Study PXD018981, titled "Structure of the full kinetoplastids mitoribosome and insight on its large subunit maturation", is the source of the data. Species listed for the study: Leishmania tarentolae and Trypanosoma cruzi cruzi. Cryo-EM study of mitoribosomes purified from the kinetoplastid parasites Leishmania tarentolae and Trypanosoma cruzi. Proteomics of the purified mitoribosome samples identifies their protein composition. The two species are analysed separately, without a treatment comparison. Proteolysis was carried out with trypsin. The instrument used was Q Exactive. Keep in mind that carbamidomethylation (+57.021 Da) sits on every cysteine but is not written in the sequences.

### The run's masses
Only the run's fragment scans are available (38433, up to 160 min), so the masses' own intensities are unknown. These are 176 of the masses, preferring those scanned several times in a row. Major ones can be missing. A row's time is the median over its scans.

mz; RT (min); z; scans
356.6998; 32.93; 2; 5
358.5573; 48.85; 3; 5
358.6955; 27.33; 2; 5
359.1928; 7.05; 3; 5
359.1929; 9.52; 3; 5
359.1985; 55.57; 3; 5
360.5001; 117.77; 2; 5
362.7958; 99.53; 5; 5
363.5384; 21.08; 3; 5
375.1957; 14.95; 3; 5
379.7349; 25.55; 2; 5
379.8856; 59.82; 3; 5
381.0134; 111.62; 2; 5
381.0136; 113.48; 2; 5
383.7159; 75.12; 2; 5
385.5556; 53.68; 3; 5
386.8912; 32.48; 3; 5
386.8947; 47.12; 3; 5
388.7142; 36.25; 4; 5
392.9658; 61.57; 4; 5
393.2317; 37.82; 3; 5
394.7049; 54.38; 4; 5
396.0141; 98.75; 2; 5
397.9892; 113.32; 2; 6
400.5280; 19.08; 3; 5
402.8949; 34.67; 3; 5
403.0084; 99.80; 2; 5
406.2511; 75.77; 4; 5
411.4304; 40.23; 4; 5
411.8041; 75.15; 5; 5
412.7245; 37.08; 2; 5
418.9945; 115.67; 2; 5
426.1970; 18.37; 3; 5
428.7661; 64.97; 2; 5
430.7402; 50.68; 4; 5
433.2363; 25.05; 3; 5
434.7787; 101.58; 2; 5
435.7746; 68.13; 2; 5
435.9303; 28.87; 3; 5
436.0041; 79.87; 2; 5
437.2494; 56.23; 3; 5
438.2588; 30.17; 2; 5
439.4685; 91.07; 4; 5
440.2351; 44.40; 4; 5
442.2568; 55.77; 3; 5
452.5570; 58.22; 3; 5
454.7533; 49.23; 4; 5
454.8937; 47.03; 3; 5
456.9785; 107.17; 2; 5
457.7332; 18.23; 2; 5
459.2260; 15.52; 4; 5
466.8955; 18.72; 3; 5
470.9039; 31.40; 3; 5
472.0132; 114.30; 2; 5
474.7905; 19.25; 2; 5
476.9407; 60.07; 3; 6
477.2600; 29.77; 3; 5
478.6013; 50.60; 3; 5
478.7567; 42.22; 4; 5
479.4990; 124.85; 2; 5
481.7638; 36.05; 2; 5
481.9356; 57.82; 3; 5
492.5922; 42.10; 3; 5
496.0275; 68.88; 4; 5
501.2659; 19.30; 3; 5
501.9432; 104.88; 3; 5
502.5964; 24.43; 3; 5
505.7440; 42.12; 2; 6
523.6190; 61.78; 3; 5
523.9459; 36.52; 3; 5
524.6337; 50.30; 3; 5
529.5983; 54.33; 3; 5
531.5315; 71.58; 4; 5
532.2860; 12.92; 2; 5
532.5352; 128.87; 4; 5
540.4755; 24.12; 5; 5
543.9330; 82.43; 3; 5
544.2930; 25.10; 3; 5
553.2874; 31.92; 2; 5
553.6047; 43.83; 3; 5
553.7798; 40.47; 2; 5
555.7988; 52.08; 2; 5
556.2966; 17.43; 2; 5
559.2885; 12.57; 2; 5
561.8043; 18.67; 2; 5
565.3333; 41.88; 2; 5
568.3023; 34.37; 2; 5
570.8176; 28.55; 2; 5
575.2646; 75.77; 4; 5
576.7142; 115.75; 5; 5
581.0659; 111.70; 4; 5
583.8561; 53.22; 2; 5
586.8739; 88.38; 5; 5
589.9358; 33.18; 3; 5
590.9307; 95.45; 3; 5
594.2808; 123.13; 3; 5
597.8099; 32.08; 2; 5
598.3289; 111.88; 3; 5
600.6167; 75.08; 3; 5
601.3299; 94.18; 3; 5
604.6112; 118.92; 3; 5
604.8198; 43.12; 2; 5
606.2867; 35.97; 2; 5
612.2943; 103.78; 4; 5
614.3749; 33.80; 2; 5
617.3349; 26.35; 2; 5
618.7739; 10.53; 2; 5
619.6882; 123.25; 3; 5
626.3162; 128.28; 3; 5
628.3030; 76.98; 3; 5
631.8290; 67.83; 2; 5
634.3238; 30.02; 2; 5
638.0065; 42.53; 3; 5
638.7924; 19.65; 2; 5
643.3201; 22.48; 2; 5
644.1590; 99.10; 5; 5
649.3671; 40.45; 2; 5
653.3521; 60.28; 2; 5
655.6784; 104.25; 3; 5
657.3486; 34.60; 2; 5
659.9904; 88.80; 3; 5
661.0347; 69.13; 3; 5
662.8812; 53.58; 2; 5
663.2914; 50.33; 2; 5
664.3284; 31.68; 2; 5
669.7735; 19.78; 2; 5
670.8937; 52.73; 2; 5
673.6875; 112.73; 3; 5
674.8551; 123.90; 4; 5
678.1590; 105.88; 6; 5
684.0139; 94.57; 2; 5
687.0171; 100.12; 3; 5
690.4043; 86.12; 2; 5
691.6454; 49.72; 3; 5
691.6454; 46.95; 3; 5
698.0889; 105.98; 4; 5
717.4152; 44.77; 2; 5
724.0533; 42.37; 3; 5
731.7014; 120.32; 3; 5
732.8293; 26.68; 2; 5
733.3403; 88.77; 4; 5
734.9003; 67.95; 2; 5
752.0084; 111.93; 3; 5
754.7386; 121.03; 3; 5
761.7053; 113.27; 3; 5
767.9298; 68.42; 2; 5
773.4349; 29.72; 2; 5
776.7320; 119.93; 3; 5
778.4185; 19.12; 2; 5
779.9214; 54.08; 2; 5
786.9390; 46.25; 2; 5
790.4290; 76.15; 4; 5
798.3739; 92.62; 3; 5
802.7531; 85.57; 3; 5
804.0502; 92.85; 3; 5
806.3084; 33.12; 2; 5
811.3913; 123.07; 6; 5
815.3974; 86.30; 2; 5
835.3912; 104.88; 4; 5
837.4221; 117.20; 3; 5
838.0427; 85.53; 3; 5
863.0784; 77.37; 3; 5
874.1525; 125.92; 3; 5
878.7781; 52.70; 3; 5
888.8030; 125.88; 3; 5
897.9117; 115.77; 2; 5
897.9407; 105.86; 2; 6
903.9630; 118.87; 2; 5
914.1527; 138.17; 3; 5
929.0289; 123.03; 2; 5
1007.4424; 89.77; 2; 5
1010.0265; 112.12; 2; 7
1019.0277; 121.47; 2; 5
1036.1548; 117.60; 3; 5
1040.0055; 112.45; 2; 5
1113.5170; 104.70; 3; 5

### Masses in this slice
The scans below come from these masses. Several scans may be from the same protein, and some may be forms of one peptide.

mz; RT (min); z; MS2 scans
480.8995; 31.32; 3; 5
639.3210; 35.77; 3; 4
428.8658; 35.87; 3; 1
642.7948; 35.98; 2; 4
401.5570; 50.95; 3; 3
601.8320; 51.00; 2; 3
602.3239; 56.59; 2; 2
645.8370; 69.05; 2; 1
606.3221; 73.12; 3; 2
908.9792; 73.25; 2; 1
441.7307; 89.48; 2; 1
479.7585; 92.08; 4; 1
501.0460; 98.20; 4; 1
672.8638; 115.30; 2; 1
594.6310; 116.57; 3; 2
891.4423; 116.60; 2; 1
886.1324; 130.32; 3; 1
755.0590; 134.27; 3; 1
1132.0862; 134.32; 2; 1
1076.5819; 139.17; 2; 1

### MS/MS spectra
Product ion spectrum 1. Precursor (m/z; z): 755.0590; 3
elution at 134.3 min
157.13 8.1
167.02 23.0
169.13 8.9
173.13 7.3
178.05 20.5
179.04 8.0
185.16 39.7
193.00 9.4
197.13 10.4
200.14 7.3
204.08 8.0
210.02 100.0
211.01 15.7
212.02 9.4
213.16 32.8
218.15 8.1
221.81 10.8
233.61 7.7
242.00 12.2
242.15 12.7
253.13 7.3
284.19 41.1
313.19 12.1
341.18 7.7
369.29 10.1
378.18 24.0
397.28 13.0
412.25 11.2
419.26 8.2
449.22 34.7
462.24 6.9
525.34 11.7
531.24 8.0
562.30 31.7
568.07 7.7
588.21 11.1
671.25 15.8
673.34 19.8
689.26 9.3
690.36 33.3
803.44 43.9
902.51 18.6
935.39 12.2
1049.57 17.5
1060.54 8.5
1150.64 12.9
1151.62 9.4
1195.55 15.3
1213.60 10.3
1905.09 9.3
Peptide: VLAIQPSNCETFVLQLACAK via the M+1 peak
Chance of being right: 0.98
What each peak is: a2 185.16, y2-H2O 200.14, b2 213.16, y2 218.15, int IQ 242.15, b3 284.19, int AIQ 313.19, a4 369.29, y3 378.18, b4 397.28, y4 449.22, b5 525.34, y5 562.30, int PSNCE 588.21, y6-NH3 673.34, int PSNCET 689.26, y6 690.36, y7 803.44, y8 902.51, y9 1049.57, y10 1150.64

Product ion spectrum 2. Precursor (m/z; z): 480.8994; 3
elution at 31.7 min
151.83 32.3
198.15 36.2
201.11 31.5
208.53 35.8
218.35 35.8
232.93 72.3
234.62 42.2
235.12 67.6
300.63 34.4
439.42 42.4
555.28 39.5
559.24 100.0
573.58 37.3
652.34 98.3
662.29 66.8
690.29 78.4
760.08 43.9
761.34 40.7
Peptide: RGQCGMVPHAEAK
Chance of being right: 0.90
What each peak is: y5 555.28, b5 559.24, y6 652.34, b6 690.29

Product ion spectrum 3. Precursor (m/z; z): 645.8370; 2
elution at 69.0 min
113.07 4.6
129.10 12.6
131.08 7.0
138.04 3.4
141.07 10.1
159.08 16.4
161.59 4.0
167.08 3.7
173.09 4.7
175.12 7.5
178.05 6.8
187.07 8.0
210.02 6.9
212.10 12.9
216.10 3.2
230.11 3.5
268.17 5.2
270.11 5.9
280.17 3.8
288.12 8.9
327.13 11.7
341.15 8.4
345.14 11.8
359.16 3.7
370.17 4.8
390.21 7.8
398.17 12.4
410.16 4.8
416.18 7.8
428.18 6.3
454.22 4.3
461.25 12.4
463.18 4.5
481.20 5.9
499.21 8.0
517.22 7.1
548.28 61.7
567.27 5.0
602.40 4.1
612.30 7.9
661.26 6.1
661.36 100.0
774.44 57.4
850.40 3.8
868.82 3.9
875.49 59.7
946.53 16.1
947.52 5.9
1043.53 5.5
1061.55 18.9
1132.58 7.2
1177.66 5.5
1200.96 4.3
Peptide: GTADATILSANTR
Chance of being right: 0.99
What each peak is: a2 131.08, b2-H2O 141.07, b2 159.08, int TA 173.09, y1 175.12, int AD 187.07, b3-H2O 212.10, int NT 216.10, b3 230.11, int TAD-H2O 270.11, int TAD 288.12, b4-H2O 327.13, b4 345.14, y3 390.21, b5-H2O 398.17, b5 416.18, y4 461.25, b6-H2O 499.21, b6 517.22, y5 548.28, b7-H2O 612.30, y6 661.36, y7 774.44, y8 875.49, y9 946.53, y10 1061.55

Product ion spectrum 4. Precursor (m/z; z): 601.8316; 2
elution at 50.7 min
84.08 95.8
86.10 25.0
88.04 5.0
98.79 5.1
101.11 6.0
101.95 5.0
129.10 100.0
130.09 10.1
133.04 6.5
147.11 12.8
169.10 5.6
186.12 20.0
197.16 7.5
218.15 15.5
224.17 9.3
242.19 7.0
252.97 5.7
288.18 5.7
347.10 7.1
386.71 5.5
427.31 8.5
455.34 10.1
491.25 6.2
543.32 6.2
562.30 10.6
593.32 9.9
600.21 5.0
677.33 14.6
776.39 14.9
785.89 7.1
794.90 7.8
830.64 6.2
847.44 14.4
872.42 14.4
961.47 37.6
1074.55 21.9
Peptide: KLNAVDACIAK
Chance of being right: 0.99
What each peak is: imm(K-NH3) 84.08, imm(L/I) 86.10, imm(D) 88.04, a1 101.11, y1-H2O 129.10, y1-NH3 130.09, imm(C(cam)) 133.04, y1 147.11, y2 218.15, b2-H2O 224.17, b2 242.19, int DAC 347.10, y5 562.30, p-NH3++ 593.32, y6 677.33, y7 776.39, y8 847.44, b8 872.42, y9 961.47, y10 1074.55

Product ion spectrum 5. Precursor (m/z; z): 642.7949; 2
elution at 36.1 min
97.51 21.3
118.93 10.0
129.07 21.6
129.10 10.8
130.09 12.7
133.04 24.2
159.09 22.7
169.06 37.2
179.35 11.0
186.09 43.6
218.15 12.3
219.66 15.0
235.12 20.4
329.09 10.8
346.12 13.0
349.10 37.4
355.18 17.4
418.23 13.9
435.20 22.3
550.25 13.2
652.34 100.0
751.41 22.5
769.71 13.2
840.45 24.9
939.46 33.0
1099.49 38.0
Peptide: GQCGMVPHAEAK
Chance of being right: 0.99
What each peak is: y1-H2O 129.10, y1-NH3 130.09, imm(C(cam)) 133.04, b2-NH3 169.06, b2 186.09, y2 218.15, int PH 235.12, b3-NH3 329.09, b3 346.12, int CGM 349.10, y4 418.23, int PHAE 435.20, y10++ 550.25, y6 652.34, y7 751.41, y9 939.46, y10 1099.49

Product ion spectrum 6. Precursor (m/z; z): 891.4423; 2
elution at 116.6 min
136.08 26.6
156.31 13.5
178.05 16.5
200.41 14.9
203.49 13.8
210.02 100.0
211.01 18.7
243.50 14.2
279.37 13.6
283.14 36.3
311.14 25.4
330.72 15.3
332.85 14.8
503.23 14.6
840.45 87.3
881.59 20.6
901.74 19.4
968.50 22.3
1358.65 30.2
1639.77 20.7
Peptide: FYLNEFQPNHFVAR
Chance of being right: 0.90
What each peak is: imm(Y) 136.08, a2 283.14, b2 311.14, y7 840.45, y8 968.50, y11 1358.65

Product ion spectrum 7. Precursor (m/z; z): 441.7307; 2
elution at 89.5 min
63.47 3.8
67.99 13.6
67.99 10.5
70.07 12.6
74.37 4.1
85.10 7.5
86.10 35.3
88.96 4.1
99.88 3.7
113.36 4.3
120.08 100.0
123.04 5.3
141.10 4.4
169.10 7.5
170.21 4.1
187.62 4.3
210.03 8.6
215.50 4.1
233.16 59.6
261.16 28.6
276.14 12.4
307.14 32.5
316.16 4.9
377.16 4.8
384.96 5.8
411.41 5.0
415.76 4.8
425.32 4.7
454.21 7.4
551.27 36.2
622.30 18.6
Peptide: FLAPFCK
Chance of being right: 0.95
What each peak is: imm(P) 70.07, imm(L/I) 86.10, imm(F) 120.08, int AP-CO 141.10, int AP 169.10, a2 233.16, b2 261.16, y4++ 276.14, y2 307.14, int APF 316.16, y3 454.21, y4 551.27, y5 622.30

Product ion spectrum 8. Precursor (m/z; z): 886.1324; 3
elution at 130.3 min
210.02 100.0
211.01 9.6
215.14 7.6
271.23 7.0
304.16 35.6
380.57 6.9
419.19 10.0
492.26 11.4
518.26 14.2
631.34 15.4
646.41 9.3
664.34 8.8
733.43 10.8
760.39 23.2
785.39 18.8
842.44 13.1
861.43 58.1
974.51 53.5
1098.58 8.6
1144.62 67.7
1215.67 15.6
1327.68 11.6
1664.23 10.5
Peptide: LKGPHISPGYYNNAGLLTELVDER
Chance of being right: 0.99
What each peak is: y2 304.16, y3 419.19, y4 518.26, y5 631.34, b6 646.41, b12++ 664.34, b7 733.43, y6 760.39, b15++ 785.39, y7 861.43, y8 974.51, y10 1144.62, y11 1215.67, b12 1327.68

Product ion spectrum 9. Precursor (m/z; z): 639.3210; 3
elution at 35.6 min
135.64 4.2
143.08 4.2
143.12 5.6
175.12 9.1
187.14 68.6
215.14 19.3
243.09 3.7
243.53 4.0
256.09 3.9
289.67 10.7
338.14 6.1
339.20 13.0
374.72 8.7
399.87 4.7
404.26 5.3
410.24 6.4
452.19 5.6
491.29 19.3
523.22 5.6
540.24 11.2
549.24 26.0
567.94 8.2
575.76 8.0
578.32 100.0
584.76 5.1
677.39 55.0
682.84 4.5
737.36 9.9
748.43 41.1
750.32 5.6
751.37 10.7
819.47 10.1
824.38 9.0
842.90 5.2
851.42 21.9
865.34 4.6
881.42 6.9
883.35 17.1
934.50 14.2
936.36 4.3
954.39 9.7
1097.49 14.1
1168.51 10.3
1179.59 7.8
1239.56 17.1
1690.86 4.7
Peptide: TIAEHNASGTDAAVSSTKR
Chance of being right: 0.99
What each peak is: int AA 143.08, y1 175.12, a2 187.14, b2 215.14, y5++ 289.67, int AEH 338.14, y6++ 339.20, y7++ 374.72, y3 404.26, y8++ 410.24, int AEHN 452.19, y4 491.29, b11-H2O++ 540.24, b11++ 549.24, y17+++ 567.94, b12-H2O++ 575.76, y5 578.32, b12++ 584.76, y6 677.39, y14++ 682.84, b7 737.36, y7 748.43, y15++ 751.37, y8 819.47, b8 824.38, y17-NH3++ 842.90, y17++ 851.42, y9 934.50, b11 1097.49, b12 1168.51, y12 1179.59, b13 1239.56

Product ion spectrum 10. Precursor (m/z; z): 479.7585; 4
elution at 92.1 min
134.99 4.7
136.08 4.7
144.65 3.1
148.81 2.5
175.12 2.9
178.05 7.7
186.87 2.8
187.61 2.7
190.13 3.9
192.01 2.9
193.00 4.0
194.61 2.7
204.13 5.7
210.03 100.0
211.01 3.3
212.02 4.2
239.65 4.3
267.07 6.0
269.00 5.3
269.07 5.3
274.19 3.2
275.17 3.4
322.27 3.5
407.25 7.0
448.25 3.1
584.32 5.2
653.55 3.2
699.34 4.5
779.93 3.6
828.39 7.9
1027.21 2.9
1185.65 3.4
Peptide: no confident match

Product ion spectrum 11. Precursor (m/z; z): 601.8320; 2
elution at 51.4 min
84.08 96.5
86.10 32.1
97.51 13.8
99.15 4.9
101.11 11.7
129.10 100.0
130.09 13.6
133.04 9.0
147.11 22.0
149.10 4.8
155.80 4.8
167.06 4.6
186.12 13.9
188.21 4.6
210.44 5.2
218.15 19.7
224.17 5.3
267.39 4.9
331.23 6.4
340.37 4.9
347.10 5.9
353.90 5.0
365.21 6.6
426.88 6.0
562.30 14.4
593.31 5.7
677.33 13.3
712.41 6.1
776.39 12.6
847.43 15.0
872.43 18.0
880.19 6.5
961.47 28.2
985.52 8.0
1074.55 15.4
The same precursor as scan 4. Recurring here: scan 4's y1, y2, y5, y6, y7, y8, y9 and y10.
Peptide: KLNAVDACIAK
Chance of being right: 0.99
What each peak is: imm(K-NH3) 84.08, imm(L/I) 86.10, a1 101.11, y1-H2O 129.10, y1-NH3 130.09, imm(C(cam)) 133.04, y1 147.11, y2 218.15, b2-H2O 224.17, y3 331.23, int DAC 347.10, y5 562.30, y6 677.33, y7 776.39, y8 847.43, b8 872.43, y9 961.47, b9 985.52, y10 1074.55

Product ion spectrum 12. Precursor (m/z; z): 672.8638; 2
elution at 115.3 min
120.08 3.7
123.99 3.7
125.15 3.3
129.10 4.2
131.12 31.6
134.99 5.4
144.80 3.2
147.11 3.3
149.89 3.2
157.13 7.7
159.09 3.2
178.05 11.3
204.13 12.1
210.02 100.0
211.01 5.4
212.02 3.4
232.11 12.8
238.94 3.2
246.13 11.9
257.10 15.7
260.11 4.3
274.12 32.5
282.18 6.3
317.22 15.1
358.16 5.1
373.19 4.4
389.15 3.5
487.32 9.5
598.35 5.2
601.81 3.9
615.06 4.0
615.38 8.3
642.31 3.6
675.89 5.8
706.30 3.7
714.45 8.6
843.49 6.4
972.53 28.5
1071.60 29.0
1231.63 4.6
Peptide: LCVEEVQGILGK
Chance of being right: 0.99
What each peak is: y1-H2O 129.10, y1 147.11, y2 204.13, int CV-CO 232.11, a2 246.13, int CV 260.11, b2 274.12, y3 317.22, int VEE 358.16, b3 373.19, int CVE 389.15, y5 487.32, y6-NH3 598.35, y6 615.38, y7 714.45, y8 843.49, y9 972.53, y10 1071.60, y11 1231.63

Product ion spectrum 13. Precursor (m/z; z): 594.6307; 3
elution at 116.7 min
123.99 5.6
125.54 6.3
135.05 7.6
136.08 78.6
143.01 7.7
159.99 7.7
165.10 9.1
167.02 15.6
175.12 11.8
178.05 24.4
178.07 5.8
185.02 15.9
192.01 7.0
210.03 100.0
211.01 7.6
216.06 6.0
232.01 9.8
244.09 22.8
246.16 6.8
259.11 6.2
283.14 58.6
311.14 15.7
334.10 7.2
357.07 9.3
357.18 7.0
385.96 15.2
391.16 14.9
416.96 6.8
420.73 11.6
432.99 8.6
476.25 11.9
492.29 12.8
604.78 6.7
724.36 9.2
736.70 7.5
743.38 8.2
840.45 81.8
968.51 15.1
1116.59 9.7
The same neutral mass as scan 6, at another charge and at about the same time. Shared peaks include scan 6's b2, y7 and y8.
Peptide: FYLNEFQPNHFVAR
Chance of being right: 0.99
What each peak is: imm(Y) 136.08, y1 175.12, int NE 244.09, y2 246.16, a2 283.14, b2 311.14, int LNE 357.18, int NEF 391.16, y7++ 420.73, y8-NH3++ 476.25, y4 492.29, y7 840.45, y8 968.51

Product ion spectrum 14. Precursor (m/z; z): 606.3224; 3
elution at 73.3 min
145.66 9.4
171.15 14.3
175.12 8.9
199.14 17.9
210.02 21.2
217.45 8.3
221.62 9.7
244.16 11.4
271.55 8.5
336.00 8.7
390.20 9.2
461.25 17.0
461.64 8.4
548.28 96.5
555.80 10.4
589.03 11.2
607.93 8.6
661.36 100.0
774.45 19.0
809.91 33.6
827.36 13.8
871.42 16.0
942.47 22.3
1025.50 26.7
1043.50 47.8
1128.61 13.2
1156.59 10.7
Compared with scan 3, this peptide measures about 526.29 Da heavier. Shared peaks include scan 3's y1, y3, y4, y5, y6 and y7. Shifted by that mass: that scan's b4 to 871.42 (b9 here), b5 to 942.47 (b10 here), b6 to 1043.50 (b11 here).
Peptide: VVGDRGTADATILSANTR
Chance of being right: 0.99
What each peak is: a2 171.15, y1 175.12, b2 199.14, y3 390.20, y4 461.25, y5 548.28, y6 661.36, y7 774.45, y16++ 809.91, b9 871.42, b10 942.47, b11-H2O 1025.50, b11 1043.50, b12 1156.59

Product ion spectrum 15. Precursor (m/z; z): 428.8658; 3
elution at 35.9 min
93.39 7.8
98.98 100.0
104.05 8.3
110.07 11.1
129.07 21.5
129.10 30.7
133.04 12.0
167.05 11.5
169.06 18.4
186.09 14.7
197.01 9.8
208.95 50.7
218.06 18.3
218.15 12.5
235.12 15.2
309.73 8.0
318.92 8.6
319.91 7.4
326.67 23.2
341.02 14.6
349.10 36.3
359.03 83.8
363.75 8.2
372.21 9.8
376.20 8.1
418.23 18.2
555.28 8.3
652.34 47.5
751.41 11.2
Same neutral mass as scan 5, in a different charge state and at about the same time. The peaks in common include scan 5's b2, y2, y4, y6 and y7.
Peptide: GQCGMVPHAEAK
Chance of being right: 0.99
What each peak is: imm(M) 104.05, imm(H) 110.07, y1-H2O 129.10, imm(C(cam)) 133.04, b2-NH3 169.06, b2 186.09, y2 218.15, y6++ 326.67, int CGM 349.10, y7++ 376.20, y4 418.23, y5 555.28, y6 652.34, y7 751.41

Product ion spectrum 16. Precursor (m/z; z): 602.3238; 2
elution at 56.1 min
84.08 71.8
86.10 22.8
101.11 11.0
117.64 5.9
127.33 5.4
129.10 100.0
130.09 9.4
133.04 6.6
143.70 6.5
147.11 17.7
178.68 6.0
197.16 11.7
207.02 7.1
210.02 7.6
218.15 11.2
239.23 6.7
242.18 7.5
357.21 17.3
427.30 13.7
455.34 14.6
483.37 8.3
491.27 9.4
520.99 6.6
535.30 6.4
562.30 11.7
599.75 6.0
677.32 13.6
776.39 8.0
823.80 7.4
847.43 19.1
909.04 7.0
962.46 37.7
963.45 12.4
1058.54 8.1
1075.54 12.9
Against scan 11, this peptide measures about 0.98 Da heavier. Shared peaks include that scan's y1, y2, y5, y6, y7 and y8. Moved by the same mass: that scan's y9 to 962.46, y10 to 1075.54.
Peptide: KLN[Deamidated]AVDACIAK
Chance of being right: 0.99
What each peak is: imm(K-NH3) 84.08, imm(L/I) 86.10, a1 101.11, y1-H2O 129.10, y1-NH3 130.09, imm(C(cam)) 133.04, y1 147.11, y2 218.15, b2 242.18, b3 357.21, y4 491.27, y5 562.30, y6 677.32, y7 776.39, y8 847.43, y9 962.46, y10 1075.54

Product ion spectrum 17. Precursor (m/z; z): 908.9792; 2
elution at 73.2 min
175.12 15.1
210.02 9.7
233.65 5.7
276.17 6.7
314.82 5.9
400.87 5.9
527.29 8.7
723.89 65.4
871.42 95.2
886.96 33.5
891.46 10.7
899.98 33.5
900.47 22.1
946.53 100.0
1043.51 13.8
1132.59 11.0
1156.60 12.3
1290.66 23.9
The same neutral mass as scan 14, in a different charge state and at about the same time. The peaks in common include scan 14's b9, b11, b12 and y1.
Peptide: VVGDRGTADATILSANTR
Chance of being right: 0.90
What each peak is: y1 175.12, y2 276.17, b5 527.29, y14++ 723.89, b9 871.42, p-H2O++ 899.98, p-NH3++ 900.47, y9 946.53, b11 1043.51, y11 1132.59, b12 1156.60, y13 1290.66

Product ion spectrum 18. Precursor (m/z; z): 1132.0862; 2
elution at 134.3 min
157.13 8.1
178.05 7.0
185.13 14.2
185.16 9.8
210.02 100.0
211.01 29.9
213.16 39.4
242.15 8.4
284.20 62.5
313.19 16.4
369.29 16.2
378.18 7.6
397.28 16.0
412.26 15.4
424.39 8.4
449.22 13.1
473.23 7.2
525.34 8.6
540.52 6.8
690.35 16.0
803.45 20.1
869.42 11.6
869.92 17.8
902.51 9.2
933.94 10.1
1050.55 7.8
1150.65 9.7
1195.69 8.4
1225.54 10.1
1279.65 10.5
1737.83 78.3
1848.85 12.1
Peptide: VLAIQPSNCETFVLQLACAK via the M+1 peak
Chance of being right: 0.99
What each peak is: int LA-CO 157.13, int LA 185.13, a2 185.16, b2 213.16, int IQ 242.15, b3 284.20, int AIQ 313.19, a4 369.29, y3 378.18, b4 397.28, y4 449.22, b5 525.34, y6 690.35, y7 803.45, y15++ 869.42, y15++ iso1 869.92, y8 902.51, y11 1279.65, y15 1737.83, y16-NH3 1848.85

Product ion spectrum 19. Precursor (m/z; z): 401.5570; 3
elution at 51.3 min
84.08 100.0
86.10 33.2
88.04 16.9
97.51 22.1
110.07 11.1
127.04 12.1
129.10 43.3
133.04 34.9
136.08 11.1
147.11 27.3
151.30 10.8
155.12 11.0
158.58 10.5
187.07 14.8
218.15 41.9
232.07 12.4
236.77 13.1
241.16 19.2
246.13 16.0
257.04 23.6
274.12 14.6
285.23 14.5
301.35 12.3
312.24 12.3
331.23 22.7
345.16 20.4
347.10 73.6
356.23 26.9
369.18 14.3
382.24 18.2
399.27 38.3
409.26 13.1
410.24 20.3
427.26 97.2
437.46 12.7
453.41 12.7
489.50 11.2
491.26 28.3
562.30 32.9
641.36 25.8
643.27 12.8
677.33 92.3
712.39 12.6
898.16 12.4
Same neutral mass as scan 11, in a different charge state and at about the same time. The peaks in common include scan 11's y1, y2, y3, y5 and y6.
Peptide: KLNAVDACIAK
Chance of being right: 0.99
What each peak is: imm(K-NH3) 84.08, imm(L/I) 86.10, imm(D) 88.04, y1-H2O 129.10, imm(C(cam)) 133.04, y1 147.11, int DA 187.07, y2 218.15, int AC 232.07, int CI 274.12, y3 331.23, int ACI 345.16, int DAC 347.10, b3 356.23, a4 399.27, b4-H2O 409.26, b4-NH3 410.24, b4 427.26, y4 491.26, y5 562.30, b6 641.36, y6 677.33, b7 712.39

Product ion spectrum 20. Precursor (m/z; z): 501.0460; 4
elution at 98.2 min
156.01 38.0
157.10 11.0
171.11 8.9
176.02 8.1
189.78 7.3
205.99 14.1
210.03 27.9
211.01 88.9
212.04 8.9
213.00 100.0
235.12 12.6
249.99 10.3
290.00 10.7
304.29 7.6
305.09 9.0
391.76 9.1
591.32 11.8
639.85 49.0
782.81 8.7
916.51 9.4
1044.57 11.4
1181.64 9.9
Peptide: VGALLAVVPHQNISADKLR
Chance of being right: 0.90
What each peak is: b2 157.10, y10++ 591.32, y11++ 639.85, y8 916.51, y9 1044.57, y10 1181.64

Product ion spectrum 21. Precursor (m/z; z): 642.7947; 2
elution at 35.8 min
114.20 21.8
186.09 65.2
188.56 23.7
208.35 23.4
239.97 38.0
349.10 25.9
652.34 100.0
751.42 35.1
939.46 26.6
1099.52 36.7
The same precursor as scan 5 and at about the same time. Recurring here: scan 5's b2, y6, y7 and y9.
Peptide: GQCGMVPHAEAK
Chance of being right: 0.90
What each peak is: b2 186.09, int CGM 349.10, y6 652.34, y7 751.42, y9 939.46, y10 1099.52

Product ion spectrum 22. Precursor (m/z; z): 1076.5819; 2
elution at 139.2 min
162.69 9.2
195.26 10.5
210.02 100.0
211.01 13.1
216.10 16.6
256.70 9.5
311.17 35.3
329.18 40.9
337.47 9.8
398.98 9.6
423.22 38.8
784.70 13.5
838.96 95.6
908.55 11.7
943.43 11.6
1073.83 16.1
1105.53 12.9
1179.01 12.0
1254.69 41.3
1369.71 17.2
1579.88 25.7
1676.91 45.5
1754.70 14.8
Peptide: QSIFPPIDPDSPLALALETK
Chance of being right: 0.90
What each peak is: b2 216.10, b3-H2O 311.17, b3 329.18, int PPID 423.22, y16++ 838.96, y12 1254.69, y13 1369.71, y15 1579.88, y16 1676.91

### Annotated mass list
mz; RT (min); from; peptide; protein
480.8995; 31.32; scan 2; RGQCGMVPHAEAK; AMP-dependent synthetase/ligase domain-containing protein (A0A2V2X0Y5)
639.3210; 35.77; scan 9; TIAEHNASGTDAAVSSTKR; Uncharacterized protein (A0A2V2VT75)
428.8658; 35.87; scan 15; GQCGMVPHAEAK; AMP-dependent synthetase/ligase domain-containing protein (A0A2V2X0Y5)
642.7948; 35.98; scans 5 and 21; GQCGMVPHAEAK; AMP-dependent synthetase/ligase domain-containing protein (A0A2V2X0Y5)
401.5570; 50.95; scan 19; KLNAVDACIAK; Uncharacterized protein (A0A2V2VT75)
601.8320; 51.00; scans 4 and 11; KLNAVDACIAK; Uncharacterized protein (A0A2V2VT75)
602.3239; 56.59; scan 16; KLN[Deamidated]AVDACIAK; Uncharacterized protein (A0A2V2VT75)
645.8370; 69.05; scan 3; GTADATILSANTR; AMP-dependent synthetase/ligase domain-containing protein (A0A2V2X0Y5)
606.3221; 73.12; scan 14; VVGDRGTADATILSANTR; AMP-dependent synthetase/ligase domain-containing protein (A0A2V2X0Y5)
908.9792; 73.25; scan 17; VVGDRGTADATILSANTR; AMP-dependent synthetase/ligase domain-containing protein (A0A2V2X0Y5)
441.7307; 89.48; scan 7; FLAPFCK; Uncharacterized protein (A0A2V2VT75)
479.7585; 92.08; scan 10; unassigned; -
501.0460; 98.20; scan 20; VGALLAVVPHQNISADKLR; AMP-dependent synthetase/ligase domain-containing protein (A0A2V2X0Y5)
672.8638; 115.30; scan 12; LCVEEVQGILGK; AMP-dependent synthetase/ligase domain-containing protein (A0A2V2X0Y5)
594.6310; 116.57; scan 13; FYLNEFQPNHFVAR; AMP-dependent synthetase/ligase domain-containing protein (A0A2V2X0Y5)
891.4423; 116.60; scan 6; FYLNEFQPNHFVAR; AMP-dependent synthetase/ligase domain-containing protein (A0A2V2X0Y5)
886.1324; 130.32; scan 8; LKGPHISPGYYNNAGLLTELVDER; AMP-dependent synthetase/ligase domain-containing protein (A0A2V2X0Y5)
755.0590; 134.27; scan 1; VLAIQPSNCETFVLQLACAK via the M+1 peak; AMP-dependent synthetase/ligase domain-containing protein (A0A2V2X0Y5)
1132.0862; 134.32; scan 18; VLAIQPSNCETFVLQLACAK via the M+1 peak; AMP-dependent synthetase/ligase domain-containing protein (A0A2V2X0Y5)
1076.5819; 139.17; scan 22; QSIFPPIDPDSPLALALETK; Uncharacterized protein (A0A2V2VT75)

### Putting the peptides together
- Scans 1, 2, 3, 5, 6, 8, 12, 13, 14, 15, 17, 18, 20 and 21: 9 peptides of AMP-dependent synthetase/ligase domain-containing protein (C3747_41g67, A0A2V2X0Y5, Trypanosoma cruzi). These scans cover residues 114-166, 353-364, 437-467 and 472-495 of its 520 residues.
- Scans 4, 7, 9, 11, 16, 19 and 22: 4 peptides of Uncharacterized protein (C3747_184g260c, A0A2V2VT75, Trypanosoma cruzi). These scans cover residues 12-18, 30-59 and 119-138 of its 143 residues.